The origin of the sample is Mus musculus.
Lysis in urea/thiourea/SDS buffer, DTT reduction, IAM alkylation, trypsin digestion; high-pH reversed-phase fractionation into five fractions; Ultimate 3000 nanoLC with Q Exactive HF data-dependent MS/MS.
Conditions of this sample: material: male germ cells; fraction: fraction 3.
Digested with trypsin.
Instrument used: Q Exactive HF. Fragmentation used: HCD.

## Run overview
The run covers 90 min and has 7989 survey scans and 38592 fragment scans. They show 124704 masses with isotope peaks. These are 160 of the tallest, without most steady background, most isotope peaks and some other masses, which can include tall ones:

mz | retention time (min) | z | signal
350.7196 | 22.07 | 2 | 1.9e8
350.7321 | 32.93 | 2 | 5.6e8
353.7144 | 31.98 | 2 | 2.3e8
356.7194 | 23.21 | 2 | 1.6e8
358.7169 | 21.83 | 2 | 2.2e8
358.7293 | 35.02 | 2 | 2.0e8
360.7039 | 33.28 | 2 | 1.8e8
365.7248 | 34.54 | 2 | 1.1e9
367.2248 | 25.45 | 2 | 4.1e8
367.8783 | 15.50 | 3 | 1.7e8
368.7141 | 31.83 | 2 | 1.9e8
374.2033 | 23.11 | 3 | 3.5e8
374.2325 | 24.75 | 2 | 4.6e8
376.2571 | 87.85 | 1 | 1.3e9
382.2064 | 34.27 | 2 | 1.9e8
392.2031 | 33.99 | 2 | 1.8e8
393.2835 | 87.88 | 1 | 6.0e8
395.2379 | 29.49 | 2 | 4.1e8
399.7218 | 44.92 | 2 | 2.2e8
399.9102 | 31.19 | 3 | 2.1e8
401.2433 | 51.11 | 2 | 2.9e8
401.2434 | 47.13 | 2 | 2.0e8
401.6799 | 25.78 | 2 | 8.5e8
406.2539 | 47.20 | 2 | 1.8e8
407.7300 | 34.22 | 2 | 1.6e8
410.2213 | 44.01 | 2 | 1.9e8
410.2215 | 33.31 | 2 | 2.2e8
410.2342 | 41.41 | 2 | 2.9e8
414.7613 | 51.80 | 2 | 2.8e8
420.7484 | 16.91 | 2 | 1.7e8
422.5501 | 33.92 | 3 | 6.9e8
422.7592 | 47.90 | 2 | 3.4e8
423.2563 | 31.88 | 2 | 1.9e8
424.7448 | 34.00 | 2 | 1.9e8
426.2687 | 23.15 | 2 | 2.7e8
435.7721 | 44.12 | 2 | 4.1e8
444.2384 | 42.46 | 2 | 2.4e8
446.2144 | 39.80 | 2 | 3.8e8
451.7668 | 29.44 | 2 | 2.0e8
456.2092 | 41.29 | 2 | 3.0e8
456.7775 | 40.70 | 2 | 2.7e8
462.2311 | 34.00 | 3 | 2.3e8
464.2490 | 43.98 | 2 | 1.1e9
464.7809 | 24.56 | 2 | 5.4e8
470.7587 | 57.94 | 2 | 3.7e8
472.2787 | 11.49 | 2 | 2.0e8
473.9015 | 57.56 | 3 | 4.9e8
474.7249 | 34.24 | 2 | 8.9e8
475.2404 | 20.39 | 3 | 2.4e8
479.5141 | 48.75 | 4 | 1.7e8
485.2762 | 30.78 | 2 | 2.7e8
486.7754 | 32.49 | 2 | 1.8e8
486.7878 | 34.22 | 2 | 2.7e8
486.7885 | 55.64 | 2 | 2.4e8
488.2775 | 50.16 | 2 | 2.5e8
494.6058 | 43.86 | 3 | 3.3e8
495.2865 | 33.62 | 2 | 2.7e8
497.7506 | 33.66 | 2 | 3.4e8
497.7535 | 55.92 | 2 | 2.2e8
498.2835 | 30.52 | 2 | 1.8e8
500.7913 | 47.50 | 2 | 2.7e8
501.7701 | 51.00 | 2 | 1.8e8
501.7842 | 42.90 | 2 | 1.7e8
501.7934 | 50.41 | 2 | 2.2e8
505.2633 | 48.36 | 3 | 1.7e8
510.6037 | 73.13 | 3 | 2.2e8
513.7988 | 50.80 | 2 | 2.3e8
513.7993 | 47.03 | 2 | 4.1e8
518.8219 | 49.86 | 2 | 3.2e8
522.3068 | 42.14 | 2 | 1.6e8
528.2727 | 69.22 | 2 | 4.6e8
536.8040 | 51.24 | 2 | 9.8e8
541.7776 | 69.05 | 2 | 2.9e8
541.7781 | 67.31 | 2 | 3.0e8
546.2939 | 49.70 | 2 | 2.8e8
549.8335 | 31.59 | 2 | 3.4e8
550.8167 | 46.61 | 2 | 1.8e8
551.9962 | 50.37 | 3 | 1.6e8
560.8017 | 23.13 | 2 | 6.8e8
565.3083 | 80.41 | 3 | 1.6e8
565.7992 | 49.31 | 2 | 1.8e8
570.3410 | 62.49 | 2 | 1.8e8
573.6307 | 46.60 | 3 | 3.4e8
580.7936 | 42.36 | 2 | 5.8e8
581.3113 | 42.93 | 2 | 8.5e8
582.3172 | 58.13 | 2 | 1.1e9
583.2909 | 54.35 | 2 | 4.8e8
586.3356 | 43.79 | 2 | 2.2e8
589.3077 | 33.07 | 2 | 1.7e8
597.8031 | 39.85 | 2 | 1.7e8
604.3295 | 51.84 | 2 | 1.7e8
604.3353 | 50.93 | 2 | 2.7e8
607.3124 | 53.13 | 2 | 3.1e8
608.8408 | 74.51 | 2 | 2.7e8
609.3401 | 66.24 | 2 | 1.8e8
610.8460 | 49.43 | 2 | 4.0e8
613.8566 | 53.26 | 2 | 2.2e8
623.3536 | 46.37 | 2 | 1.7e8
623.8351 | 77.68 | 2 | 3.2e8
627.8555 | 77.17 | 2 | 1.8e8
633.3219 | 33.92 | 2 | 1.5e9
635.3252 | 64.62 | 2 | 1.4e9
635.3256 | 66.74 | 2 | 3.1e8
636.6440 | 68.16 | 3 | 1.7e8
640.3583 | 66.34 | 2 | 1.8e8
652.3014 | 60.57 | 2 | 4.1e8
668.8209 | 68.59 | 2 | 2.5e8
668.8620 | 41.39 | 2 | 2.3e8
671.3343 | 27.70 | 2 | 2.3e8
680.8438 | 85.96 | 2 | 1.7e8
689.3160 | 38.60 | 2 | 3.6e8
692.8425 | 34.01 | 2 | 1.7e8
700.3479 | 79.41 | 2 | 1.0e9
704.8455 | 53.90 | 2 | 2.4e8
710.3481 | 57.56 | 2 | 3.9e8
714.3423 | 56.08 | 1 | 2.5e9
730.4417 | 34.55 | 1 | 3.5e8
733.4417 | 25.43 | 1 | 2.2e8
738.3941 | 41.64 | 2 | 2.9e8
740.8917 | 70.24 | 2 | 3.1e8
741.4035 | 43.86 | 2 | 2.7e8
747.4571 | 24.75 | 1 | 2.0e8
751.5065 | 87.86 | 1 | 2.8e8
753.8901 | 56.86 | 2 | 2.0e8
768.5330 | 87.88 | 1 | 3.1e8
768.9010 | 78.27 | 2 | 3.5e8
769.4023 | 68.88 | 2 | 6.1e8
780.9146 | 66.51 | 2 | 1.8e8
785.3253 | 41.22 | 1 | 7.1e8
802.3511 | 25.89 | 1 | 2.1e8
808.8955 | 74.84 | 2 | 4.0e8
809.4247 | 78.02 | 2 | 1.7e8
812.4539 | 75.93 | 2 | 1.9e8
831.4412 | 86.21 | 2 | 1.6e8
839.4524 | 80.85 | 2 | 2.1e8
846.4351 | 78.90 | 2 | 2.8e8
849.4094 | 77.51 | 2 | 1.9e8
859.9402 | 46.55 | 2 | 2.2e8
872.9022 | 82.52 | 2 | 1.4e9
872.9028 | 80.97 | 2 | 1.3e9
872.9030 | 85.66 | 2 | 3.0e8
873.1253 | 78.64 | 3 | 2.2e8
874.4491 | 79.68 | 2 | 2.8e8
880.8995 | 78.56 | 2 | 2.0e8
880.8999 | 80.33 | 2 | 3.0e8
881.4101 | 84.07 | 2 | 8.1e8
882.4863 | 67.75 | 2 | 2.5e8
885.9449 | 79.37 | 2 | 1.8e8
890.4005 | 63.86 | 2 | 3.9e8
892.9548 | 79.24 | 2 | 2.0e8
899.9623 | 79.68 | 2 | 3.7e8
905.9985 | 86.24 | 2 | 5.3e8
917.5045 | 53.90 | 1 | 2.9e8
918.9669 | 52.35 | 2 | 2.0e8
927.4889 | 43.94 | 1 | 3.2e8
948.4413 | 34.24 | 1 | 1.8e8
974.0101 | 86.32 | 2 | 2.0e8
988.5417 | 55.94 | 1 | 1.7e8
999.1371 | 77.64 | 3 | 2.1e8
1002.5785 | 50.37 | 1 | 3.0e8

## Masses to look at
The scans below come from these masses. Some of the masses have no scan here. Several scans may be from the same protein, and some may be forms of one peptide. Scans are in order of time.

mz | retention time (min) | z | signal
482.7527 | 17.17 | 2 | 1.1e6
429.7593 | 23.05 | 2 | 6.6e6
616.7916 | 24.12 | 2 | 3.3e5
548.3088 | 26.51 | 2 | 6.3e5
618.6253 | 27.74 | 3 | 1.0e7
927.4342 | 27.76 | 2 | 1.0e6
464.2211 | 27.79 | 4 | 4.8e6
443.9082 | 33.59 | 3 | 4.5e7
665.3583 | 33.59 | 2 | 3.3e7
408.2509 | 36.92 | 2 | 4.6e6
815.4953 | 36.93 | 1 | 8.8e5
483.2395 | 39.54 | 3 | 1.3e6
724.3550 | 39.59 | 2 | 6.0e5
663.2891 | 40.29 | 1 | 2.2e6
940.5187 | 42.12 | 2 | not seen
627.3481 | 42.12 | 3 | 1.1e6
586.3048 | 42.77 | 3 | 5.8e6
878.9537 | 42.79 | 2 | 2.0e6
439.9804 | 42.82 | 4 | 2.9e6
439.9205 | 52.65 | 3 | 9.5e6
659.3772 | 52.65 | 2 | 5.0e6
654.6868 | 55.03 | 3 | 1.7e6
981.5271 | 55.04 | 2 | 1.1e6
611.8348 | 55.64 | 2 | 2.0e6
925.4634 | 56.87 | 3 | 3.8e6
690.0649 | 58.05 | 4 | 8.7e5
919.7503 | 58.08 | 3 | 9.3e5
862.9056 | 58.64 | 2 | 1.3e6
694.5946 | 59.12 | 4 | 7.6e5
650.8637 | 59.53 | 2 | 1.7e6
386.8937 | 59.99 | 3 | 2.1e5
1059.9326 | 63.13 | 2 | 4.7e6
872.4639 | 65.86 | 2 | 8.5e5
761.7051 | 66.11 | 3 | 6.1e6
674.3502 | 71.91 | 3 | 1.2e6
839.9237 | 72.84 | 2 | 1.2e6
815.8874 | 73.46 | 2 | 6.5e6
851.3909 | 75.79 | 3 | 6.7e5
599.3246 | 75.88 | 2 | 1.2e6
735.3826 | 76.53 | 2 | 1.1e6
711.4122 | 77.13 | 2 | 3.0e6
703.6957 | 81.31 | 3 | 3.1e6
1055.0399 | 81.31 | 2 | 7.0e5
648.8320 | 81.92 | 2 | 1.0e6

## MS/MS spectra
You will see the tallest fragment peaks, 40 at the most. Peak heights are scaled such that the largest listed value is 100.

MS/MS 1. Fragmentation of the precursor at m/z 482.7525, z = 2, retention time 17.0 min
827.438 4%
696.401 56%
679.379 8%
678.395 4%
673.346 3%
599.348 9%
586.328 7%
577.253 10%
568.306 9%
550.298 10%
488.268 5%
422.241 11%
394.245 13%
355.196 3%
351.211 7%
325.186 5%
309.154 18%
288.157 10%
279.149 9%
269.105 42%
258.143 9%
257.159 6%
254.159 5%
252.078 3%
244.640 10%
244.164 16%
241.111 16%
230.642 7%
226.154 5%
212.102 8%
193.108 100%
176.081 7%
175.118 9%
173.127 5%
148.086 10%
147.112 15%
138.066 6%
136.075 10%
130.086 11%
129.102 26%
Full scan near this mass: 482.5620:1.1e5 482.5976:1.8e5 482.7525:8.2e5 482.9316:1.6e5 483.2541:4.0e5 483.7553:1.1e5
Labelled peaks:
m/z 147.112: y1 +K
m/z 599.348: y5
m/z 696.401: y6 +P
m/z 827.438: y7 +M
m/z 269.105: b2 +HM
m/z 577.253: b5 +PPN
m/z 129.102: y1-H2O
m/z 130.086: y1-NH3
m/z 257.159: y2-H2O
m/z 258.143: y2-NH3
m/z 679.379: y6-NH3
m/z 241.111: a2
m/z 309.154: int PPN
m/z 325.186: int PNL
m/z 422.241: int PPNL
m/z 550.298: int PPNLQ
Possible peptides:
1) HMPPNLQK | 99%

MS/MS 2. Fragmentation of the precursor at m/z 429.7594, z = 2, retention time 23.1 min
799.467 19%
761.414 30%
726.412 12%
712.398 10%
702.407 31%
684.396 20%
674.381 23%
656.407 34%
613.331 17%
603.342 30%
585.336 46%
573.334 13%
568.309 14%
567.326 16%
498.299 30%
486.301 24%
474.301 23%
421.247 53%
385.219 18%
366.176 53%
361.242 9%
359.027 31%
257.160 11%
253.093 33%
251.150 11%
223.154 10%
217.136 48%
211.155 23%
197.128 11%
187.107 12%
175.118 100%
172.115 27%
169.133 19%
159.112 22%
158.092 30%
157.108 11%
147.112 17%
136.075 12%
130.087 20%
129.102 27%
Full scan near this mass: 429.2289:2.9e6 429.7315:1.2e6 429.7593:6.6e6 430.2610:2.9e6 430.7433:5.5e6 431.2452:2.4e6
Labelled peaks:
m/z 175.118: y1 +R
m/z 474.301: y4 +LSV
m/z 603.342: y5 +E
m/z 702.407: y6 +V
m/z 385.219: b3 +RVE
m/z 498.299: b4 +L
m/z 585.336: b5 +S
m/z 684.396: b6 +V
m/z 157.108: y1-H2O
m/z 158.092: y1-NH3
m/z 257.160: y2-NH3
m/z 567.326: b5-H2O
m/z 568.309: b5-NH3
m/z 656.407: a6
m/z 421.247: parent-NH3++
m/z 159.112: int SV-CO
m/z 187.107: int SV
Possible peptides:
1) RVELSVR | 99%

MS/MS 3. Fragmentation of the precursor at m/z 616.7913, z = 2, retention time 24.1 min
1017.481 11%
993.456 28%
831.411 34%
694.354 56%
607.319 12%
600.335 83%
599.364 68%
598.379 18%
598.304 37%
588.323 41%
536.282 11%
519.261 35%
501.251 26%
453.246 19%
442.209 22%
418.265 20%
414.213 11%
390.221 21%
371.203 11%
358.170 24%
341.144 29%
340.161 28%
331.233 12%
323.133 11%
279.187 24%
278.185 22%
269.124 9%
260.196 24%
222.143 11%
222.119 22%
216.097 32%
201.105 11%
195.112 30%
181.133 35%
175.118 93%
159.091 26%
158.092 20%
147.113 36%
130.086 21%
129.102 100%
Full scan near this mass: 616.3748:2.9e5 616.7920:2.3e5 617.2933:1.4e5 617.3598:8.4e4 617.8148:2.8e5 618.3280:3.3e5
Labelled peaks:
m/z 175.118: y1 +R
m/z 536.282: y4 +PYT
m/z 607.319: y5 +A
m/z 694.354: y6 +S
m/z 831.411: y7 +H
m/z 1017.481: y8 +W
m/z 216.097: b2 +SQ
m/z 158.092: y1-NH3
m/z 519.261: y4-NH3
m/z 159.091: imm(W)
Possible peptides:
1) SQWHSAPYTR | 99%

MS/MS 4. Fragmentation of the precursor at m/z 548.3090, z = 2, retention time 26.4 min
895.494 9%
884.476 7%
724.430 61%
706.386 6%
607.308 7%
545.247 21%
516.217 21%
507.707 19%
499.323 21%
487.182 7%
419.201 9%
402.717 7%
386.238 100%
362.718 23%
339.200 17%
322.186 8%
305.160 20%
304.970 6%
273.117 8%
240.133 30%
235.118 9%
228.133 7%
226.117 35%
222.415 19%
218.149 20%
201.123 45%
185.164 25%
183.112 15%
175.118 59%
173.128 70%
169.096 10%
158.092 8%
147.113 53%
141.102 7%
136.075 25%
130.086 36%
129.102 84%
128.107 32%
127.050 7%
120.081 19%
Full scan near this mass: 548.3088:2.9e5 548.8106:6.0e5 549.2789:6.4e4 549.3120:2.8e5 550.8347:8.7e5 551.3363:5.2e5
Labelled peaks:
m/z 147.113: y1 +K
m/z 218.149: y2 +A
m/z 386.238: y4 +PA
m/z 499.323: y5 +L
m/z 724.430: y7 +PQ
m/z 362.718: y7++
m/z 895.494: y9 +GN
m/z 201.123: b2 +VT
m/z 129.102: y1-H2O
m/z 130.086: y1-NH3
m/z 183.112: b2-H2O
m/z 240.133: b3-H2O
m/z 173.128: a2
m/z 141.102: int PA-CO
m/z 169.096: int PA
m/z 226.117: int PQ
m/z 273.117: int TGN
m/z 339.200: int PQL
Possible peptides:
1) VTGNPQLPAAK | 99%

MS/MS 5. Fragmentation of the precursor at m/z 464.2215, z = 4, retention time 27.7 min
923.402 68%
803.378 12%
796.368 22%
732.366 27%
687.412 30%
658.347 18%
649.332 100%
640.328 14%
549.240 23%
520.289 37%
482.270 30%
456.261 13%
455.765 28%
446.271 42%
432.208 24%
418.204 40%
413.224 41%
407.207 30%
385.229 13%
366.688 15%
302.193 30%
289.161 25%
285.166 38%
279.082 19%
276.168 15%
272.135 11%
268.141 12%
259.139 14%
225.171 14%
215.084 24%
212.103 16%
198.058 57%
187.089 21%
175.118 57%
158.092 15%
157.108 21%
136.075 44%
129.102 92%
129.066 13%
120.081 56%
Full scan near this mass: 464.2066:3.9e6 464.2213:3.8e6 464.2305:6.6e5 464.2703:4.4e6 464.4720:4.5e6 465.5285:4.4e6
Labelled peaks:
m/z 175.118: y1 +R
m/z 289.161: y2 +N
m/z 418.204: y3 +E
m/z 549.240: y4 +M
m/z 923.402: y7 +PNY
m/z 285.166: b2 +RQ
m/z 413.224: b3 +Q
m/z 803.378: b7
m/z 157.108: y1-H2O
m/z 158.092: y1-NH3
m/z 272.135: y2-NH3
m/z 268.141: b2-NH3
m/z 385.229: a3
m/z 120.081: imm(F)
m/z 136.075: imm(Y)
Possible peptides:
1) RQQEGGFKPNYMENR | 99%
Likely also present: MM[Oxidation]EIMTR, charge 2, m/z 464.21; its peaks: y2 276.168, b2 279.082, y3 407.207, y4 520.289, y5 649.332, y6 796.368

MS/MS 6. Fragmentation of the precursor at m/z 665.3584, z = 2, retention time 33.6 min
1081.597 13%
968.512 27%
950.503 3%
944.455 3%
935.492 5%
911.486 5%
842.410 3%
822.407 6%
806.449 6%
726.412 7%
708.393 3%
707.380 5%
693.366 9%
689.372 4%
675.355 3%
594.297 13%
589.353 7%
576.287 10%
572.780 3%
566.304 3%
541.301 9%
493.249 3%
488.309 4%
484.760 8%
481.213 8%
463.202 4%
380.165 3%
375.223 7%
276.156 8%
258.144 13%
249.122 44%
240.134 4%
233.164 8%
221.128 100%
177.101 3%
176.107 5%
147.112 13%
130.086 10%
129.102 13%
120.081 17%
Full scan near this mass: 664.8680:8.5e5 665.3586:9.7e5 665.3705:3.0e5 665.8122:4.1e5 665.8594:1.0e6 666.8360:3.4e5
Labelled peaks:
m/z 147.112: y1 +K
m/z 276.156: y2 +E
m/z 375.223: y3 +V
m/z 488.309: y4 +I
m/z 589.353: y5 +T
m/z 726.412: y6 +H
m/z 911.486: y8 +GQ
m/z 968.512: y9 +G
m/z 484.760: y9++
m/z 1081.597: y10 +I
m/z 541.301: y10++
m/z 249.122: b2 +TF
m/z 842.410: b8
m/z 129.102: y1-H2O
m/z 130.086: y1-NH3
m/z 258.144: y2-H2O
m/z 950.503: y9-H2O
m/z 221.128: a2
m/z 380.165: int GGQH
m/z 120.081: imm(F)
Possible peptides:
1) TFIGGQHTIVEK | 99%

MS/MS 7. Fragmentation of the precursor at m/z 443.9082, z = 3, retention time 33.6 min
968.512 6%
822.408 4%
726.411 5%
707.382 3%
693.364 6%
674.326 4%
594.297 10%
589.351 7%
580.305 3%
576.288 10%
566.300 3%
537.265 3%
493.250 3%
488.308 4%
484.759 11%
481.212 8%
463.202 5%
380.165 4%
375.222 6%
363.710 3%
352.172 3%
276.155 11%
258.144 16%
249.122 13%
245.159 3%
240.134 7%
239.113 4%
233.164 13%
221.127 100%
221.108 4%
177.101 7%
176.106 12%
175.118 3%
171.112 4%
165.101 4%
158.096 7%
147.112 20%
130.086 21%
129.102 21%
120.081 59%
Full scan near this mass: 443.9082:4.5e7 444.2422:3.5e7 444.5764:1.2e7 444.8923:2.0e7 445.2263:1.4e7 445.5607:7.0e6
Same neutral mass as scan 6, at another charge and at about the same time. Recurring here: scan 6's y1, y2, y3, y4, y5, y6, y9 and y9++.
Labelled peaks:
m/z 147.112: y1 +K
m/z 276.155: y2 +E
m/z 375.222: y3 +V
m/z 488.308: y4 +I
m/z 589.351: y5 +T
m/z 726.411: y6 +H
m/z 363.710: y6++
m/z 968.512: y9 +GGQ
m/z 484.759: y9++
m/z 249.122: b2 +TF
m/z 129.102: y1-H2O
m/z 130.086: y1-NH3
m/z 258.144: y2-H2O
m/z 221.127: a2
m/z 171.112: int IG
m/z 239.113: int HT
m/z 380.165: int GGQH
m/z 120.081: imm(F)
Possible peptides:
1) TFIGGQHTIVEK | 99%

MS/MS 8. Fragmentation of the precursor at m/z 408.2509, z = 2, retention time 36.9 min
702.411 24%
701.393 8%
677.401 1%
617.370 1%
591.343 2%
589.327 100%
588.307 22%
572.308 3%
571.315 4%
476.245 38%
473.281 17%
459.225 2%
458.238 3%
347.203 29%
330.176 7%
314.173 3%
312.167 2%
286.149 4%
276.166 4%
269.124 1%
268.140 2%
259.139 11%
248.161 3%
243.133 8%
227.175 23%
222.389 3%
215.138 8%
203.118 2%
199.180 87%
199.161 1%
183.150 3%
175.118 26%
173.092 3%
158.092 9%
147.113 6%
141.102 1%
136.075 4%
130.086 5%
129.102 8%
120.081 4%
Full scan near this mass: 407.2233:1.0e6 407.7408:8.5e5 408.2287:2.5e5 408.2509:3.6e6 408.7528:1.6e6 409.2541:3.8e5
Labelled peaks:
m/z 175.118: y1 +R
m/z 276.166: y2 +T
m/z 347.203: y3 +A
m/z 476.245: y4 +E
m/z 589.327: y5 +L
m/z 702.411: y6 +L
m/z 227.175: b2 +LL
m/z 158.092: y1-NH3
m/z 259.139: y2-NH3
m/z 330.176: y3-NH3
m/z 458.238: y4-H2O
m/z 571.315: y5-H2O
m/z 199.180: a2
m/z 173.092: int AT
m/z 215.138: int LE-CO
m/z 243.133: int LE
m/z 314.173: int LEA
Possible peptides:
1) LLLEATR | 99%

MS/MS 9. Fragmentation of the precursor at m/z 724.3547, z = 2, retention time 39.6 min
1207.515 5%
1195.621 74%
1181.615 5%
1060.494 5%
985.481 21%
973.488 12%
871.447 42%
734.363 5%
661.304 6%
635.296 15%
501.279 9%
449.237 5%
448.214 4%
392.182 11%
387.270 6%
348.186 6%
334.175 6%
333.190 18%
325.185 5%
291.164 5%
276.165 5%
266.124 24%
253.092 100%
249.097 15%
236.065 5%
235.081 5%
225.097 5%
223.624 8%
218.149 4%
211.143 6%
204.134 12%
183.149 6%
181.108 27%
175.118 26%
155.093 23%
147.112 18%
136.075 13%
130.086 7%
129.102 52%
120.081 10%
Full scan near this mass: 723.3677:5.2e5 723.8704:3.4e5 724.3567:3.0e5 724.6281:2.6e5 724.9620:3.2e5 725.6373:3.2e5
Labelled peaks:
m/z 175.118: y1 +R
m/z 276.165: y2 +T
m/z 501.279: y5 +PGA
m/z 661.304: y6 +C[Carbamidomethyl]
m/z 871.447: y8 +PL
m/z 985.481: y9 +N
m/z 1195.621: y11 +PL
m/z 253.092: b2 +HD
m/z 235.081: b2-H2O
m/z 225.097: a2
m/z 183.149: int PL-CO
m/z 211.143: int PL
m/z 325.185: int PLN
Possible peptides:
1) HDPLNPLC[Carbamidomethyl]PGATR | 99%
Likely also present: HQSFVLVGETGSGK, charge 2, m/z 723.37; its peaks: y1 147.112, y2 204.134, b2 266.124, y3 291.164, y4 348.186, y5 449.237, y7 635.296, y8 734.363

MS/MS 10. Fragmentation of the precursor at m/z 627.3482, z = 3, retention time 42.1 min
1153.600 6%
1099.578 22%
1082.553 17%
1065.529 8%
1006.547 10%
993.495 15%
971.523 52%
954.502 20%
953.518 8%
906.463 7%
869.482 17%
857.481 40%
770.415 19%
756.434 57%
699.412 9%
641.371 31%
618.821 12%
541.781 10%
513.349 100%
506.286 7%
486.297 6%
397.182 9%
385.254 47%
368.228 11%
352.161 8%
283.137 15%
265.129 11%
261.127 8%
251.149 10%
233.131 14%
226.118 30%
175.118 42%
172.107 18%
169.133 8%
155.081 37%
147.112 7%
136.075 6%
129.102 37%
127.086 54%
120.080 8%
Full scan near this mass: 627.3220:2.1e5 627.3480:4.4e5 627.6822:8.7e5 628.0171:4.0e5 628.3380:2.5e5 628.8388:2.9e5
Labelled peaks:
m/z 175.118: y1 +R
m/z 641.371: y5
m/z 770.415: y6 +E
m/z 869.482: y7 +V
m/z 1006.547: y8 +H
m/z 1153.600: y9 +F
m/z 129.102: b2++ +KK
m/z 506.286: b8++
m/z 857.481: b7-NH3
m/z 120.080: imm(F)
Possible peptides:
1) KKIEEVFHVEPQLQR | 99%

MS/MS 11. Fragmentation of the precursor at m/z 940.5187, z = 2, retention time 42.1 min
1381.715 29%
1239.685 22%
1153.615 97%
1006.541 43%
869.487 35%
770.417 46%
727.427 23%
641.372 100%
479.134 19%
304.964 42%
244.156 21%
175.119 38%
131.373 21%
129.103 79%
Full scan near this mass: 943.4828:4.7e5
Same neutral mass as scan 10, at another charge and at about the same time. Shared peaks include scan 10's y1, y5, y6, y7, y8 and y9.
Labelled peaks:
m/z 175.119: y1 +R
m/z 641.372: y5
m/z 770.417: y6 +E
m/z 869.487: y7 +V
m/z 1006.541: y8 +H
m/z 1153.615: y9 +F
m/z 1381.715: y11 +EV
m/z 727.427: b6
m/z 1239.685: b10
Possible peptides:
1) KKIEEVFHVEPQLQR | 99%

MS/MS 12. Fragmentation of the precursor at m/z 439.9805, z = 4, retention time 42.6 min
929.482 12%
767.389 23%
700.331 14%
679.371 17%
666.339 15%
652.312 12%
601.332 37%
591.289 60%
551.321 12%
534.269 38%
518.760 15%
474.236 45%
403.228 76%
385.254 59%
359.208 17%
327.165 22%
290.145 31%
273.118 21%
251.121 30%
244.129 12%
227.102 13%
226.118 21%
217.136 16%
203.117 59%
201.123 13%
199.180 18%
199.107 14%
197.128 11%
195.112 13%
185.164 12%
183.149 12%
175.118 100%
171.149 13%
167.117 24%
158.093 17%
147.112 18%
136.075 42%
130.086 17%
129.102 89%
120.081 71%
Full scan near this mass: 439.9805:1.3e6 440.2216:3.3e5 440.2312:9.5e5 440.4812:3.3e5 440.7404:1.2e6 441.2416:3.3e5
Labelled peaks:
m/z 175.118: y1 +R
m/z 290.145: y2 +D
m/z 403.228: y3 +I
m/z 534.269: y4 +M
m/z 591.289: y5 +G
m/z 929.482: y8 +PQL
m/z 359.208: b3 +KMV
m/z 474.236: b4 +D
m/z 700.331: b6 +PE
m/z 158.093: y1-NH3
m/z 273.118: y2-NH3
m/z 518.760: b9-NH3++
Possible peptides:
1) KMVDPEKPQLGMIDR | 99%

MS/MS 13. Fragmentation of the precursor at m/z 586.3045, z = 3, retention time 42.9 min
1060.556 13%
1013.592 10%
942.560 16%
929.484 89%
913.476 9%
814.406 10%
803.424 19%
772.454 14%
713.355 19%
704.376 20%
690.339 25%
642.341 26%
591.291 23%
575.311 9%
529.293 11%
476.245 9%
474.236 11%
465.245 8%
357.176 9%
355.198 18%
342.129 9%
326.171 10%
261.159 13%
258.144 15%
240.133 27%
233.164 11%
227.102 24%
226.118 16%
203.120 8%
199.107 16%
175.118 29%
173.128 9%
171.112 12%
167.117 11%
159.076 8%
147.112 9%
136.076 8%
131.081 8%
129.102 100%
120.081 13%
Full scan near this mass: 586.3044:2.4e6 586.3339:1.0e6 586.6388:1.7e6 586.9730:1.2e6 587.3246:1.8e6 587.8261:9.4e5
The same neutral mass as scan 12, at another charge and at about the same time. Recurring here: scan 12's b4, y1, y5 and y8.
Labelled peaks:
m/z 175.118: y1 +R
m/z 591.291: y5
m/z 704.376: y6 +L
m/z 929.484: y8 +PQ
m/z 465.245: y8++
m/z 529.293: y9++ +K
m/z 642.341: y11++ +PE
m/z 474.236: b4
m/z 342.129: int DPE
m/z 355.198: int PEK
Possible peptides:
1) KMVDPEKPQLGMIDR | 90%

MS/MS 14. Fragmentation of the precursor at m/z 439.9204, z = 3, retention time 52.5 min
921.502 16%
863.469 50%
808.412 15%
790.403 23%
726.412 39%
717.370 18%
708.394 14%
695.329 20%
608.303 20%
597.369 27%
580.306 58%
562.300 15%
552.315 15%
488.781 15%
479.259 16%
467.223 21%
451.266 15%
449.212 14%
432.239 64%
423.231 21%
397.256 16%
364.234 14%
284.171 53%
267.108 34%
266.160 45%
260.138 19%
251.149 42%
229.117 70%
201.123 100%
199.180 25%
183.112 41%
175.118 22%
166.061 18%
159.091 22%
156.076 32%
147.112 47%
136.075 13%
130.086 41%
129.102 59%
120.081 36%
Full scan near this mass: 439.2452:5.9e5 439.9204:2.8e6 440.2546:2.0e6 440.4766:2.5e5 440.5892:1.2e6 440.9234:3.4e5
Labelled peaks:
m/z 147.112: y1 +K
m/z 284.171: y2 +H
m/z 397.256: y3 +L
m/z 597.369: y5 +SI
m/z 726.412: y6 +E
m/z 863.469: y7 +H
m/z 432.239: y7++
m/z 488.781: y8++ +I
m/z 229.117: b2 +LD
m/z 808.412: b7
m/z 921.502: b8 +I
m/z 129.102: y1-H2O
m/z 130.086: y1-NH3
m/z 266.160: y2-H2O
m/z 708.394: y6-H2O
m/z 423.231: y7-H2O++
m/z 790.403: b7-H2O
m/z 201.123: a2
m/z 251.149: int IH
m/z 267.108: int HE
m/z 364.234: int LIH
m/z 451.266: int SILH
m/z 467.223: int IHES
m/z 479.259: int DLIH
Possible peptides:
1) LDLIHESILHK | 99%

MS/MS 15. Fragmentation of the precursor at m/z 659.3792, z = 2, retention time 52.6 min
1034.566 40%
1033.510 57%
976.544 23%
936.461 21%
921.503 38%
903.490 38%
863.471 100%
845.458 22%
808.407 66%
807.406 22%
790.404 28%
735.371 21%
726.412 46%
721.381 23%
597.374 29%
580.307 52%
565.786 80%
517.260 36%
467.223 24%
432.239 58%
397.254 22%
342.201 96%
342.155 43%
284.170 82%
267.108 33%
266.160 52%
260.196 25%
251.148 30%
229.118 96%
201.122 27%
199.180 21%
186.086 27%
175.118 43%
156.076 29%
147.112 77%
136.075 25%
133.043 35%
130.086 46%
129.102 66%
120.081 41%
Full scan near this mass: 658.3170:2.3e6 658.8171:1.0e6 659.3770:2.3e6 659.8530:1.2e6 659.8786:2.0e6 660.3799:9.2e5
The same neutral mass as scan 14, in a different charge state and at about the same time. The peaks in common include scan 14's b8, y1, y2, y3, y5, y6, y7 and y7++.
Labelled peaks:
m/z 147.112: y1 +K
m/z 284.170: y2 +H
m/z 397.254: y3 +L
m/z 597.374: y5 +SI
m/z 726.412: y6 +E
m/z 863.471: y7 +H
m/z 432.239: y7++
m/z 229.118: b2 +LD
m/z 342.201: b3 +L
m/z 721.381: b6 +IHE
m/z 921.503: b8 +SI
m/z 129.102: y1-H2O
m/z 130.086: y1-NH3
m/z 266.160: y2-H2O
m/z 845.458: y7-H2O
m/z 790.404: b7-H2O
m/z 903.490: b8-H2O
m/z 201.122: a2
m/z 251.148: int IH
m/z 267.108: int HE
m/z 467.223: int IHES
Possible peptides:
1) LDLIHESILHK | 99%

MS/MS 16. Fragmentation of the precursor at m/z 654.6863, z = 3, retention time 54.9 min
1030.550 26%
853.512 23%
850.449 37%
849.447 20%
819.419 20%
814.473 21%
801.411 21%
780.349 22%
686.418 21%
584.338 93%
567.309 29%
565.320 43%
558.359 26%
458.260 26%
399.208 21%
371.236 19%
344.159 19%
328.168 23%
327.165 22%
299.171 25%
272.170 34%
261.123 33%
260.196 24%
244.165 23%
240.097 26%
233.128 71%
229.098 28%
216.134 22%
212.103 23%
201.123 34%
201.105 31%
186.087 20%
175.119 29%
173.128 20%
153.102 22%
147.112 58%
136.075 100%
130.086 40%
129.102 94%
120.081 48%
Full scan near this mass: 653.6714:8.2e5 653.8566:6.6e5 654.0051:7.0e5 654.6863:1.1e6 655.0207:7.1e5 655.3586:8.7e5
Labelled peaks:
m/z 147.112: y1 +K
m/z 260.196: y2 +I
m/z 244.165: y4++ +NL
m/z 558.359: y5 +A
m/z 686.418: y6 +Q
m/z 814.473: y7 +Q
m/z 1030.550: y9 +SE
m/z 216.134: b2 +SK
m/z 458.260: b4 +LE
m/z 819.419: b7 +PYT
m/z 129.102: y1-H2O
m/z 130.086: y1-NH3
m/z 801.411: b7-H2O
m/z 299.171: int ANL
m/z 136.075: imm(Y)
Possible peptides:
1) SKLEPYTLSEQQANLIK | 99%

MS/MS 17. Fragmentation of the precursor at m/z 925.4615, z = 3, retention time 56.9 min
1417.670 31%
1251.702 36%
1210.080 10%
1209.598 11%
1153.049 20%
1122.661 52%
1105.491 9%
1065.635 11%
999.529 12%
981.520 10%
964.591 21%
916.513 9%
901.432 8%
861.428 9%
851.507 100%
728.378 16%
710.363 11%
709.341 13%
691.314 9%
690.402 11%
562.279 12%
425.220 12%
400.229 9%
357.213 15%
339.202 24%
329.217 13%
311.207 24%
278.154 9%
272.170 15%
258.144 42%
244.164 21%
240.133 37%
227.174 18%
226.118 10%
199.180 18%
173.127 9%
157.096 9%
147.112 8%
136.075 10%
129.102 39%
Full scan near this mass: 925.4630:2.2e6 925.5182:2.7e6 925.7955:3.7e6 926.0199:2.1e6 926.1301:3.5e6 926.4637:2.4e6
Labelled peaks:
m/z 147.112: y1 +K
m/z 278.154: y2 +M
m/z 425.220: y3 +F
m/z 562.279: y4 +H
m/z 691.314: y5 +E
m/z 861.428: y7 +AV
m/z 1105.491: y9 +ED
m/z 1417.670: y12 +PSK
m/z 709.341: y12++
m/z 1153.049: y20++
m/z 1209.598: y21++ +I
m/z 157.096: b2 +VG
m/z 258.144: b3 +T
m/z 357.213: b4 +V
m/z 240.133: b3-H2O
m/z 339.202: b4-H2O
m/z 129.102: a2
m/z 329.217: a4
Possible peptides:
1) VGTVIGSNKLEQMPSKEDAVEHFMK | 99%

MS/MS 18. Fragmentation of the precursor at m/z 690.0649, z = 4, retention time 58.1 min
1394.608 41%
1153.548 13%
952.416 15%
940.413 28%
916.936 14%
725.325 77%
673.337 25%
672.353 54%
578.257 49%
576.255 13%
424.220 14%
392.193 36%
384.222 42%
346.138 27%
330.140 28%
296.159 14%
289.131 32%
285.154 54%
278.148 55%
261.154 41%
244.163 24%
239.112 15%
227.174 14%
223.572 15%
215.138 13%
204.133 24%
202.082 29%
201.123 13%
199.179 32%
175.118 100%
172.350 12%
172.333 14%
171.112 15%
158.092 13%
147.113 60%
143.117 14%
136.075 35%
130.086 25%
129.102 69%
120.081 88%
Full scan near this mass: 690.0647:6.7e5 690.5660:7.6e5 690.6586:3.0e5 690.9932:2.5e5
Labelled peaks:
m/z 147.113: y1 +K
m/z 204.133: y2 +G
m/z 261.154: y3 +G
m/z 392.193: y4 +M
m/z 578.257: y6 +GE
m/z 725.325: y7 +F
m/z 940.413: y9 +SQ
m/z 1394.608: b13
m/z 129.102: y1-H2O
m/z 130.086: y1-NH3
m/z 576.255: y11-H2O++
m/z 278.148: int PPT-H2O
m/z 296.159: int PPT
m/z 424.220: int PPTQ
m/z 120.081: imm(F)
Possible peptides:
1) SDQLFNGHGGHIMPPTQSQFGEMGGK | 90%

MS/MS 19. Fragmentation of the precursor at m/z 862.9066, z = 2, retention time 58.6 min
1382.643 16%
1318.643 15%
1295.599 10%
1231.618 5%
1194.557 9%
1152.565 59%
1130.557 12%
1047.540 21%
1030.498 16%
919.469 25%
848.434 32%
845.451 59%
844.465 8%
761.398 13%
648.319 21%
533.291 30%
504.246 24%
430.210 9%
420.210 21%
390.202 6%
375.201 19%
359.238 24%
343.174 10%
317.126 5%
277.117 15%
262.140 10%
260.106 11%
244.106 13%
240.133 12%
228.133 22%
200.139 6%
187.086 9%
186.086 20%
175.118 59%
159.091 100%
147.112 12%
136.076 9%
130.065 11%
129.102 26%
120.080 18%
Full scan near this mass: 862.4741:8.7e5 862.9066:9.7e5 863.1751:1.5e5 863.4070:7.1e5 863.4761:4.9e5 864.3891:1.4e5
Labelled peaks:
m/z 147.112: y1 +K
m/z 262.140: y2 +D
m/z 420.210: y4 +GT
m/z 533.291: y5 +L
m/z 648.319: y6 +D
m/z 761.398: y7 +L
m/z 848.434: y8 +S
m/z 919.469: y9 +A
m/z 1047.540: y10 +Q
m/z 1194.557: y11 +M[Oxidation]
m/z 1295.599: y12 +T
m/z 1382.643: y13 +S
m/z 343.174: b3 +VGW
m/z 430.210: b4 +S
m/z 1030.498: y10-NH3
m/z 1231.618: y12-CH4SO
m/z 1318.643: y13-CH4SO
m/z 129.102: a2
m/z 244.106: int GW
m/z 159.091: imm(W)
Possible peptides:
1) VGWSTM[Oxidation]QASLDLGTDK | 99%

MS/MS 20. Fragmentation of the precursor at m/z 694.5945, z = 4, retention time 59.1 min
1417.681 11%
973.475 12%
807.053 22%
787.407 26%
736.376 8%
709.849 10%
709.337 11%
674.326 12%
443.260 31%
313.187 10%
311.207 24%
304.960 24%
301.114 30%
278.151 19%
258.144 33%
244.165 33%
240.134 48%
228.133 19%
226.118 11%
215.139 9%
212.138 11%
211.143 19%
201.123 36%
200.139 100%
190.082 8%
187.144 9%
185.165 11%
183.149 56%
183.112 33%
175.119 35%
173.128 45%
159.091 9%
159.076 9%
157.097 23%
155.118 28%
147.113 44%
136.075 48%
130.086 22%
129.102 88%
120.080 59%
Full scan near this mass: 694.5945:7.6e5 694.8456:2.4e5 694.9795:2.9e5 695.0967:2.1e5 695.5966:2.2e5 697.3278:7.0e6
Relative to scan 17, the neutral mass is about 0.99 Da heavier. Recurring here: that scan's b2, b3, y1, y2, y12 and y12++.
Labelled peaks:
m/z 147.113: y1 +K
m/z 278.151: y2 +M
m/z 1417.681: y12
m/z 709.337: y12++
m/z 807.053: y21+++
m/z 157.097: b2 +VG
m/z 258.144: b3 +T
m/z 130.086: y1-NH3
m/z 240.134: b3-H2O
m/z 129.102: a2
m/z 313.187: int PSK
m/z 120.080: imm(F)
Possible peptides:
1) VGTVIGSN[Deamidated]KLEQMPSKEDAVEHFMK | 85%
2) VGTVIGSNKLEQ[Deamidated]MPSKEDAVEHFMK | 5%

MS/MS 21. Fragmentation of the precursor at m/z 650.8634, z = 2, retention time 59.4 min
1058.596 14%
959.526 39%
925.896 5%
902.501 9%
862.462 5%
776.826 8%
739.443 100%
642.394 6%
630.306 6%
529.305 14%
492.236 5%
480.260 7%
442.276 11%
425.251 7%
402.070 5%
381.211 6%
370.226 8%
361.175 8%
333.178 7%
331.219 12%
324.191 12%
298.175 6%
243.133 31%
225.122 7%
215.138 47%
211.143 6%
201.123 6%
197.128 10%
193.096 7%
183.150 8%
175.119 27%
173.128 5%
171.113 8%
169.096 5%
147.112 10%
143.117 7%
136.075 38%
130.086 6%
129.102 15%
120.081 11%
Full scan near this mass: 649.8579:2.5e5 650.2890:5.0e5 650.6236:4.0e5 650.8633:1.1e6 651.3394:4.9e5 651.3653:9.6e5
Labelled peaks:
m/z 175.119: y1 +R
m/z 442.276: y4 +PAV
m/z 529.305: y5 +S
m/z 642.394: y6 +L
m/z 739.443: y7 +P
m/z 370.226: y7++
m/z 902.501: y8 +Y
m/z 959.526: y9 +G
m/z 1058.596: y10 +V
m/z 243.133: b2 +EL
m/z 425.251: y4-NH3
m/z 225.122: b2-H2O
m/z 324.191: b3-H2O
m/z 381.211: b4-H2O
m/z 215.138: a2
m/z 143.117: int AV-CO
m/z 169.096: int PA
m/z 171.113: int AV
m/z 173.128: int LS-CO
m/z 183.150: int PL-CO
m/z 201.123: int LS
m/z 211.143: int PL
m/z 298.175: int PLS
m/z 136.075: imm(Y)
Possible peptides:
1) ELVGYPLSPAVR | 99%

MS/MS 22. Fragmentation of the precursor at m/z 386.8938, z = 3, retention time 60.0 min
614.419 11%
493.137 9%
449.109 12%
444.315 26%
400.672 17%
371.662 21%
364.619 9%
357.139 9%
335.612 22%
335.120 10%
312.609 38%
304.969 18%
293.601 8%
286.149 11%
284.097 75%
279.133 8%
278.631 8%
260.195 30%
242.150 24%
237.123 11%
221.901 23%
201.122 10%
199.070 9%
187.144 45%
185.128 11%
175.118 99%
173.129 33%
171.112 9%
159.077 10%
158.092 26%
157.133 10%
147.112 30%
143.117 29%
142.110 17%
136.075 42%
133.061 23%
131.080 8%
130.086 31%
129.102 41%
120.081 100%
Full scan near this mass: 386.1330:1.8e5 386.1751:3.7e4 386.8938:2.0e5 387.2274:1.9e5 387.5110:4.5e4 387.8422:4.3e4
Labelled peaks:
m/z 147.112: y1 +K
m/z 260.195: y2 +I
m/z 187.144: y3++ +L
m/z 444.315: y4 +A
m/z 614.419: y6 +GI
m/z 159.077: b2 +GT
m/z 129.102: y1-H2O
m/z 130.086: y1-NH3
m/z 357.139: b4-H2O
m/z 131.080: a2
m/z 242.150: int AGI
Possible peptides:
1) GTDTVAGIALIK | 99%

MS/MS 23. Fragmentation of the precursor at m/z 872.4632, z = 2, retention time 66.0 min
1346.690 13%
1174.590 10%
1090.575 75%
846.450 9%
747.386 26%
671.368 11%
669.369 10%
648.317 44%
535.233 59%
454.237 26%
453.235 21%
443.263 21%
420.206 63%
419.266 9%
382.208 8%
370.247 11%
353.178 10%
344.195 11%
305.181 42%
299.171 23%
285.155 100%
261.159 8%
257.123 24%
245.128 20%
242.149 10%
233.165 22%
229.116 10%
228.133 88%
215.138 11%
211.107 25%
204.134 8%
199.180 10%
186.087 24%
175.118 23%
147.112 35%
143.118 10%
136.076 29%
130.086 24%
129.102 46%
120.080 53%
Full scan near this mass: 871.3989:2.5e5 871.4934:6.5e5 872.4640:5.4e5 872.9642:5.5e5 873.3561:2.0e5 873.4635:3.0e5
Labelled peaks:
m/z 147.112: y1 +K
m/z 420.206: y4 +SGE
m/z 535.233: y5 +N[Deamidated]
m/z 648.317: y6 +L
m/z 747.386: y7 +V
m/z 846.450: y8 +V
m/z 1090.575: y10 +PF
m/z 1346.690: y13 +AGQ
m/z 228.133: b2 +VQ
m/z 285.155: b3 +G
m/z 129.102: y1-H2O
m/z 130.086: y1-NH3
m/z 211.107: b2-NH3
m/z 186.087: int QG
m/z 229.116: int LN[Deamidated]
m/z 242.149: int GIA
m/z 245.128: int PF
m/z 257.123: int AGQ
m/z 299.171: int QGI
m/z 344.195: int PFV
m/z 443.263: int PFVV
m/z 120.080: imm(F)
Possible peptides:
1) VQGIAGQPFVVLN[Deamidated]SGEK | 99%

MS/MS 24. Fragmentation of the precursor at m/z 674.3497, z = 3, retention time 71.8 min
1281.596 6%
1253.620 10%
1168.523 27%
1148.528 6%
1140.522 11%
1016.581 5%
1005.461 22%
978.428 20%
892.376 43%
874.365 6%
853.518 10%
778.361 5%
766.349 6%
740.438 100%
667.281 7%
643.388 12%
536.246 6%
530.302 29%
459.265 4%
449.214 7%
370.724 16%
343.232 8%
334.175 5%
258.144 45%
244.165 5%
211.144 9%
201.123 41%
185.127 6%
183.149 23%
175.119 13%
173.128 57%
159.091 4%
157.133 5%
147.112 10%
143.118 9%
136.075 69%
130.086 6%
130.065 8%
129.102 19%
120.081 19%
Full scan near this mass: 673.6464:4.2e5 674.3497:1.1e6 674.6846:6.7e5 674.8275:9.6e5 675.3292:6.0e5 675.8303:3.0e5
Labelled peaks:
m/z 175.119: y1 +R
m/z 459.265: y4 +NVA
m/z 530.302: y5 +A
m/z 643.388: y6 +I
m/z 740.438: y7 +P
m/z 370.724: y7++
m/z 853.518: y8 +L
m/z 1016.581: y9 +Y
m/z 892.376: b7
m/z 1005.461: b8 +I
m/z 1168.523: b9 +Y
m/z 1281.596: b10 +L
m/z 874.365: b7-H2O
m/z 1140.522: a9
m/z 157.133: int IA-CO
m/z 183.149: int LP-CO
m/z 185.127: int IA
m/z 211.144: int LP
m/z 120.081: imm(F)
m/z 136.075: imm(Y)
Possible peptides:
1) ESFREQDIYLPIANVAR | 99%

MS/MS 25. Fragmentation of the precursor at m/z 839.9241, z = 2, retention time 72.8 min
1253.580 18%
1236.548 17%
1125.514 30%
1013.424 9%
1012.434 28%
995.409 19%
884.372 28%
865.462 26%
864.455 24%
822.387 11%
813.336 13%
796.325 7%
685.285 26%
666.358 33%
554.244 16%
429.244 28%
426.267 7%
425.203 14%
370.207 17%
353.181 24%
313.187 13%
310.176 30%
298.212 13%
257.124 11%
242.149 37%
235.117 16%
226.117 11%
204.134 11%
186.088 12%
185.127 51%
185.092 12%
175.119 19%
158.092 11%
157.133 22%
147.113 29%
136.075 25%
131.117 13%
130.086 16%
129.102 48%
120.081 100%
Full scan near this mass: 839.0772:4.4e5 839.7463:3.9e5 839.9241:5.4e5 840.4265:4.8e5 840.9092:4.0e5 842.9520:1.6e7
Labelled peaks:
m/z 147.113: y1 +K
m/z 310.176: y2 +Y
m/z 425.203: y3 +D
m/z 554.244: y4 +E
m/z 685.285: y5 +M
m/z 813.336: y6 +Q
m/z 884.372: y7 +A
m/z 1012.434: y8 +Q
m/z 1125.514: y9 +L
m/z 1253.580: y10 +Q
m/z 185.127: b2 +LA
m/z 298.212: b3 +L
m/z 426.267: b4 +Q
m/z 129.102: y1-H2O
m/z 130.086: y1-NH3
m/z 796.325: y6-NH3
m/z 995.409: y8-NH3
m/z 1236.548: y10-NH3
m/z 157.133: a2
m/z 242.149: int LQ
m/z 257.124: int QQ
m/z 313.187: int ALQ
m/z 370.207: int LQQ
m/z 136.075: imm(Y)
Possible peptides:
1) LALQQLQAQMEDYK | 99%

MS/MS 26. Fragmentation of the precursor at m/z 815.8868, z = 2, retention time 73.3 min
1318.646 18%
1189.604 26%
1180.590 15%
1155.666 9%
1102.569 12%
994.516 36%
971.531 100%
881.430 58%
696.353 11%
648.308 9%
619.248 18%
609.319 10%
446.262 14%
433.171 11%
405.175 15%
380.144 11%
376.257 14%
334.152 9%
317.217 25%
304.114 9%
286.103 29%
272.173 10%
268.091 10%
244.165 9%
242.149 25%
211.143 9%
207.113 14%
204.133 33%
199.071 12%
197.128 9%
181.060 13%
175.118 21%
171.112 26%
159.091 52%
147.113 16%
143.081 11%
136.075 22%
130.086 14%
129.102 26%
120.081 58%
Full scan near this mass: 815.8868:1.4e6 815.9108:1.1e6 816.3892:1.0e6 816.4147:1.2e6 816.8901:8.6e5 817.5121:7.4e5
Labelled peaks:
m/z 147.113: y1 +K
m/z 204.133: y2 +G
m/z 317.217: y3 +I
m/z 446.262: y4 +E
m/z 609.319: y5 +Y
m/z 696.353: y6 +S
m/z 881.430: y8 +GQ
m/z 994.516: y9 +L
m/z 1180.590: y10 +W
m/z 304.114: b3 +ESS
m/z 129.102: y1-H2O
m/z 130.086: y1-NH3
m/z 199.071: b2-H2O
m/z 286.103: b3-H2O
m/z 433.171: b4-H2O
m/z 619.248: b5-H2O
m/z 334.152: int FW
m/z 380.144: int SYE
m/z 120.081: imm(F)
m/z 136.075: imm(Y)
m/z 159.091: imm(W)
Possible peptides:
1) ESSFWLGQSYEIGK | 99%
Likely also present: VAAAESMPLLLEC[Carbamidomethyl]AR, charge 2, m/z 815.91; its peaks: b2 171.112, y1 175.118, b3 242.149, y5 648.308, y8 971.531, y9 1102.569, y10 1189.604, y11 1318.646

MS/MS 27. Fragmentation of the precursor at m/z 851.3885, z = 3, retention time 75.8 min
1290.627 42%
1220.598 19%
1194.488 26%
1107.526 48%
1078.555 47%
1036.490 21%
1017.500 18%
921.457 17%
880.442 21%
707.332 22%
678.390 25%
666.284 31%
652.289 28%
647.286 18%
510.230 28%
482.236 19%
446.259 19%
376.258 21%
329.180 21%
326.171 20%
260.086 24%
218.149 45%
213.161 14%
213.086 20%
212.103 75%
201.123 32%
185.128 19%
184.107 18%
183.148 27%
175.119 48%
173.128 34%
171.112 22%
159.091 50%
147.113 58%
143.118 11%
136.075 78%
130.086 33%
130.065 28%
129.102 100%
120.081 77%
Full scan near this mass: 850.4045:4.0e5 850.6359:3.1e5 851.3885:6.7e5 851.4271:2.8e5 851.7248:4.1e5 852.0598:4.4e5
Labelled peaks:
m/z 147.113: y1 +K
m/z 218.149: y2 +A
m/z 707.332: y6
m/z 921.457: y8 +TL
m/z 1036.490: y9 +D
m/z 1107.526: y10 +A
m/z 1220.598: y11 +L
m/z 260.086: b3 +DSG
m/z 510.230: b5 +LH
m/z 647.286: b6 +H
m/z 1194.488: b11
m/z 666.284: b12++ +H
m/z 129.102: y1-H2O
m/z 130.086: y1-NH3
m/z 201.123: y2-NH3
m/z 329.180: y3-H2O
m/z 482.236: a5
m/z 143.118: int GL-CO
m/z 171.112: int GL
m/z 185.128: int LA
m/z 120.081: imm(F)
m/z 159.091: imm(W)
Possible peptides:
1) DSGLHHGPMFDHLADTLSSWEAK via the M+1 peak | 99%

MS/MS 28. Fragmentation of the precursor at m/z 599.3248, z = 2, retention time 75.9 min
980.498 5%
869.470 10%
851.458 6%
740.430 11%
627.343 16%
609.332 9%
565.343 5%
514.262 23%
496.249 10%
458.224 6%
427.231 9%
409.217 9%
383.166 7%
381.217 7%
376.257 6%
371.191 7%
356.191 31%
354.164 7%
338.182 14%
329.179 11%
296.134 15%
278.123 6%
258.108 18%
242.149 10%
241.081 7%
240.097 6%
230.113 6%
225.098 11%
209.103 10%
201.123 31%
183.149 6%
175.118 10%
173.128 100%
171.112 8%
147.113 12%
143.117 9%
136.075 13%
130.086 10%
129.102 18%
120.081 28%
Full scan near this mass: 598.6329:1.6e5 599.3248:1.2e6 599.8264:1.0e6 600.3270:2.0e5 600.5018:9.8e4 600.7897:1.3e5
Labelled peaks:
m/z 356.191: y3 +HSL
m/z 427.231: y4 +A
m/z 514.262: y5 +S
m/z 627.343: y6 +L
m/z 740.430: y7 +L
m/z 869.470: y8 +E
m/z 201.123: b2 +SL
m/z 329.179: b3 +Q
m/z 458.224: b4 +E
m/z 338.182: y3-H2O
m/z 409.217: y4-H2O
m/z 496.249: y5-H2O
m/z 609.332: y6-H2O
m/z 851.458: y8-H2O
m/z 980.498: y9-NH3
m/z 173.128: a2
m/z 209.103: int AH
m/z 225.098: int HS
m/z 230.113: int QE-CO
m/z 240.097: int QE-H2O
m/z 242.149: int LQ
m/z 258.108: int QE
m/z 278.123: int SAH-H2O
m/z 296.134: int SAH
m/z 371.191: int LQE
m/z 383.166: int SAHS
Possible peptides:
1) SLQELLSAHSL | 99%

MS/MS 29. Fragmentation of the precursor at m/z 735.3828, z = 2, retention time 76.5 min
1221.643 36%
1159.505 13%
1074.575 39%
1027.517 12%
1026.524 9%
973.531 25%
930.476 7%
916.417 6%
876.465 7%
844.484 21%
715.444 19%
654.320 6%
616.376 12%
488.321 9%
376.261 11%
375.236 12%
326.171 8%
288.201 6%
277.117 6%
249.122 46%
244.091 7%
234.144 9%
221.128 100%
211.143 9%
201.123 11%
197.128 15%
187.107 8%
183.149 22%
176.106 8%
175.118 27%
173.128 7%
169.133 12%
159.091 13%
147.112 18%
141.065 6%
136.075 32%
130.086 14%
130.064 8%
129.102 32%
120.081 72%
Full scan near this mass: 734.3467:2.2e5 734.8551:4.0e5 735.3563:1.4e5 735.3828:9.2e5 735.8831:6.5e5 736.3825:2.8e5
Labelled peaks:
m/z 175.118: y1 +R
m/z 288.201: y2 +I
m/z 375.236: y3 +S
m/z 488.321: y4 +L
m/z 616.376: y5 +Q
m/z 715.444: y6 +V
m/z 844.484: y7 +E
m/z 973.531: y8 +E
m/z 1074.575: y9 +T
m/z 1221.643: y10 +F
m/z 249.122: b2 +TF
m/z 221.128: a2
m/z 173.128: int LS-CO
m/z 201.123: int LS
m/z 120.081: imm(F)
Possible peptides:
1) TFFTEEVQLSIR | 99%

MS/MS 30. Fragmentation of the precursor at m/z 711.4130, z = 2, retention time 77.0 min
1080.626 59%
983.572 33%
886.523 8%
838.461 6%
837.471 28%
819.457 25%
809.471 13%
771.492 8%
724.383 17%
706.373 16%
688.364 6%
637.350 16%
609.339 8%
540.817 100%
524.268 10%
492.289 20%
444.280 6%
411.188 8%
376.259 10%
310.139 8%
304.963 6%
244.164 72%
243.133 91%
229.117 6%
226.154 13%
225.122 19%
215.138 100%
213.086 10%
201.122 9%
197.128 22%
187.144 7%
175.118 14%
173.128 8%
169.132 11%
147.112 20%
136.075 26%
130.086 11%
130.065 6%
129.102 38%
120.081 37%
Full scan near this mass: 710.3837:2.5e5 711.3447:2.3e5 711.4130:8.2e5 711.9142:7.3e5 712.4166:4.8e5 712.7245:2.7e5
Labelled peaks:
m/z 147.112: y1 +K
m/z 244.164: y2 +P
m/z 444.280: y4 +SL
m/z 771.492: y7 +TLL
m/z 886.523: y8 +D
m/z 983.572: y9 +P
m/z 492.289: y9++
m/z 1080.626: y10 +P
m/z 540.817: y10++
m/z 243.133: b2 +EL
m/z 129.102: y1-H2O
m/z 130.086: y1-NH3
m/z 226.154: y2-H2O
m/z 225.122: b2-H2O
m/z 215.138: a2
m/z 169.132: int VP-CO
m/z 173.128: int LS-CO
m/z 197.128: int VP
m/z 201.122: int LS
m/z 213.086: int PD
m/z 310.139: int PPD
m/z 411.188: int PPDT
m/z 524.268: int PPDTL
m/z 637.350: int PPDTLL
Possible peptides:
1) ELVPPDTLLSLPK | 99%

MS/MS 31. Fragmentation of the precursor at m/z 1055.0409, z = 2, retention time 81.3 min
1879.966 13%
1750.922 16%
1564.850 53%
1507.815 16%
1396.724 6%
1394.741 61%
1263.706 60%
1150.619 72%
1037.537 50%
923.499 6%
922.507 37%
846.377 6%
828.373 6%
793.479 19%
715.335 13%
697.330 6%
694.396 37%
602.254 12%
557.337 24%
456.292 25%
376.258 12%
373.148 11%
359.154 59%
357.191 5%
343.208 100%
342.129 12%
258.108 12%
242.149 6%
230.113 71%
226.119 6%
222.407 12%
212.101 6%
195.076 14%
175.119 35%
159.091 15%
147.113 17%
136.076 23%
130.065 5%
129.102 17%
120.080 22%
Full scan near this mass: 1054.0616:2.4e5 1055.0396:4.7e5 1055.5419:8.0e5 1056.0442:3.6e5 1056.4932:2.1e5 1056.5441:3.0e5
Labelled peaks:
m/z 175.119: y1 +R
m/z 343.208: y3 +PA
m/z 456.292: y4 +I
m/z 557.337: y5 +T
m/z 694.396: y6 +H
m/z 922.507: y8 +EV
m/z 1037.537: y9 +D
m/z 1150.619: y10 +L
m/z 1263.706: y11 +I
m/z 1394.741: y12 +M
m/z 1507.815: y13 +L
m/z 1564.850: y14 +G
m/z 1750.922: y15 +W
m/z 1879.966: y16 +E
m/z 230.113: b2 +TQ
m/z 359.154: b3 +E
m/z 602.254: b5 +WG
m/z 715.335: b6 +L
m/z 846.377: b7 +M
m/z 212.101: b2-H2O
m/z 342.129: b3-NH3
m/z 697.330: b6-H2O
m/z 828.373: b7-H2O
m/z 258.108: int QE
m/z 357.191: int WGL
m/z 373.148: int EWG
m/z 159.091: imm(W)
Possible peptides:
1) TQEWGLMILDEVHTIPAR | 99%

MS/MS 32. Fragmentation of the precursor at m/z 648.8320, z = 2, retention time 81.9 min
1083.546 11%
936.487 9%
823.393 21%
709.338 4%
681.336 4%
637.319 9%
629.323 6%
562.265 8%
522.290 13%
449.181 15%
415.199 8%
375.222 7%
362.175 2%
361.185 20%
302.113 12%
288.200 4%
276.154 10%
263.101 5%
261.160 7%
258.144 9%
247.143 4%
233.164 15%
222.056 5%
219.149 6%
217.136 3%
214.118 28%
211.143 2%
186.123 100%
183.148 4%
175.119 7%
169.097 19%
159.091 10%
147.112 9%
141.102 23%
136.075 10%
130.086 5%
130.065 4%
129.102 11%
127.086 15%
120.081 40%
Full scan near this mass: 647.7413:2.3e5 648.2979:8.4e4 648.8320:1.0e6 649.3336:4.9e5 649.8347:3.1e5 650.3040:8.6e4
Labelled peaks:
m/z 147.112: y1 +K
m/z 276.154: y2 +E
m/z 375.222: y3 +V
m/z 522.290: y4 +F
m/z 637.319: y5 +D
m/z 823.393: y6 +W
m/z 936.487: y7 +I
m/z 1083.546: y8 +F
m/z 214.118: b2 +NV
m/z 361.185: b3 +F
m/z 129.102: y1-H2O
m/z 130.086: y1-NH3
m/z 258.144: y2-H2O
m/z 186.123: a2
m/z 219.149: int VF-CO
m/z 233.164: int FI-CO
m/z 247.143: int VF
m/z 261.160: int FI
m/z 263.101: int DF
m/z 302.113: int WD
m/z 415.199: int IWD
m/z 449.181: int WDF
m/z 562.265: int FIWD
m/z 120.081: imm(F)
m/z 159.091: imm(W)
Possible peptides:
1) NVFIWDFVEK | 99%

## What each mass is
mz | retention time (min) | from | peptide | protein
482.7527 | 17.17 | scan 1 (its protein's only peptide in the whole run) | HMPPNLQK | Gins4 (rests on one peptide)
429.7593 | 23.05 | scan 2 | RVELSVR | Tex11
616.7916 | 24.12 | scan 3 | SQWHSAPYTR | Paox
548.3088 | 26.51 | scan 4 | VTGNPQLPAAK | Paox
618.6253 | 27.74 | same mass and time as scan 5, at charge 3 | RQQEGGFKPNYMENR | Pspc1
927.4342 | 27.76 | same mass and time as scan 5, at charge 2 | RQQEGGFKPNYMENR | Pspc1
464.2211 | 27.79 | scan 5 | RQQEGGFKPNYMENR | Pspc1
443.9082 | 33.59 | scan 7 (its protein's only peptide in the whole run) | TFIGGQHTIVEK | Xlr5a (rests on one peptide)
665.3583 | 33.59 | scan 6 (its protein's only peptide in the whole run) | TFIGGQHTIVEK | Xlr5a (rests on one peptide)
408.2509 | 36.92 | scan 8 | LLLEATR | Rbm28
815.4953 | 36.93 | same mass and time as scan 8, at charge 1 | LLLEATR | Rbm28
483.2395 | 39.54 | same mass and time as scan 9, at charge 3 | HDPLNPLC[Carbamidomethyl]PGATR | Galt
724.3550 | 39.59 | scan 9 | HDPLNPLC[Carbamidomethyl]PGATR | Galt
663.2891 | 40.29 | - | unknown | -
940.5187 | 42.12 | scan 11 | KKIEEVFHVEPQLQR | Uhrf1
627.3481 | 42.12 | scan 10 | KKIEEVFHVEPQLQR | Uhrf1
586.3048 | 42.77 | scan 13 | KMVDPEKPQLGMIDR | Parp1
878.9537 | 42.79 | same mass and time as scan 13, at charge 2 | KMVDPEKPQLGMIDR | Parp1
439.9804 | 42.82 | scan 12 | KMVDPEKPQLGMIDR | Parp1
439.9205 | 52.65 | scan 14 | LDLIHESILHK | Eif4g2
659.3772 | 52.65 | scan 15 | LDLIHESILHK | Eif4g2
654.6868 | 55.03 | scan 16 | SKLEPYTLSEQQANLIK | Uhrf1
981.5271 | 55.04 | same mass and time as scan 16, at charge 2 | SKLEPYTLSEQQANLIK | Uhrf1
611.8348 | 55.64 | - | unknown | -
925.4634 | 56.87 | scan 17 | VGTVIGSNKLEQMPSKEDAVEHFMK | Parp1
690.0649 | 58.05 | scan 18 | SDQLFNGHGGHIMPPTQSQFGEMGGK | Eif4g2 (or a close relative)
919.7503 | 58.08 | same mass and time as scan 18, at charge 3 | SDQLFNGHGGHIMPPTQSQFGEMGGK | Eif4g2 (or a close relative)
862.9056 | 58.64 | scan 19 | VGWSTM[Oxidation]QASLDLGTDK | Ddx1
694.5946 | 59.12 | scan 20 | VGTVIGSN[Deamidated]KLEQMPSKEDAVEHFMK (site uncertain) | Parp1
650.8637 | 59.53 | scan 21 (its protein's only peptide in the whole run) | ELVGYPLSPAVR | Rad51c (rests on one peptide)
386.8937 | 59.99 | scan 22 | GTDTVAGIALIK | Nampt
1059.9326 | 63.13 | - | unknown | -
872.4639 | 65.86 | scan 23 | VQGIAGQPFVVLN[Deamidated]SGEK | Cgn
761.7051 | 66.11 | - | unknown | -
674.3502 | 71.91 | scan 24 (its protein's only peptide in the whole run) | ESFREQDIYLPIANVAR | Nfyb (rests on one peptide)
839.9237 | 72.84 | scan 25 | LALQQLQAQMEDYK | Cgn
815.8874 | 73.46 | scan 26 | ESSFWLGQSYEIGK | Tex11
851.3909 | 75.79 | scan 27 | DSGLHHGPMFDHLADTLSSWEAK via the M+1 peak | Ltn1
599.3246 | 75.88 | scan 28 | SLQELLSAHSL | Parp1
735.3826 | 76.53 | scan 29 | TFFTEEVQLSIR | Ltn1
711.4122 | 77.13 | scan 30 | ELVPPDTLLSLPK | Arhgef1
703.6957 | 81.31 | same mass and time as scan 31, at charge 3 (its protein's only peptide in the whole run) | TQEWGLMILDEVHTIPAR | Ercc3 (rests on one peptide)
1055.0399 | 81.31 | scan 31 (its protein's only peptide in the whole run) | TQEWGLMILDEVHTIPAR | Ercc3 (rests on one peptide)
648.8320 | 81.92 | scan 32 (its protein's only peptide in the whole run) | NVFIWDFVEK | Dennd5b (rests on one peptide)

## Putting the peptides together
- Scans 2 and 26: 2 peptides of Testis-expressed protein 11 (Tex11, Q14AT2). These scans cover residues 70-76 and 226-239 of its 947 residues.
- Scans 3 and 4: 2 peptides of Peroxisomal N(1)-acetyl-spermine/spermidine oxidase (Paox, Q8C0L6). These scans cover residues 403-413 and 418-427 of its 504 residues.
- Scans 10, 11 and 16: 2 peptides of E3 ubiquitin-protein ligase UHRF1 (Uhrf1, Q8VDF2). These scans cover residues 30-44 and 663-679 of its 782 residues.
- Scans 12, 13, 17, 20 and 28: 3 peptides of Poly [ADP-ribose] polymerase (Parp1, Q921K2). These scans cover residues 142-156, 469-479 and 592-616 of its 1014 residues.
- Scans 14, 15 and 18: 2 peptides of Eukaryotic translation initiation factor 4 gamma 2 (Eif4g2, Q62448). These scans cover residues 220-230 and 402-427 of its 906 residues. 1 of the peptides could also come from a close relative.
- Scans 23 and 25: 2 peptides of Cingulin (Cgn, P59242). These scans cover residues 51-67 and 855-868 of its 1191 residues.
- Scans 27 and 29: 2 peptides of E3 ubiquitin-protein ligase listerin (Ltn1, Q6A009). These scans cover residues 448-470 and 1541-1552 of its 1767 residues.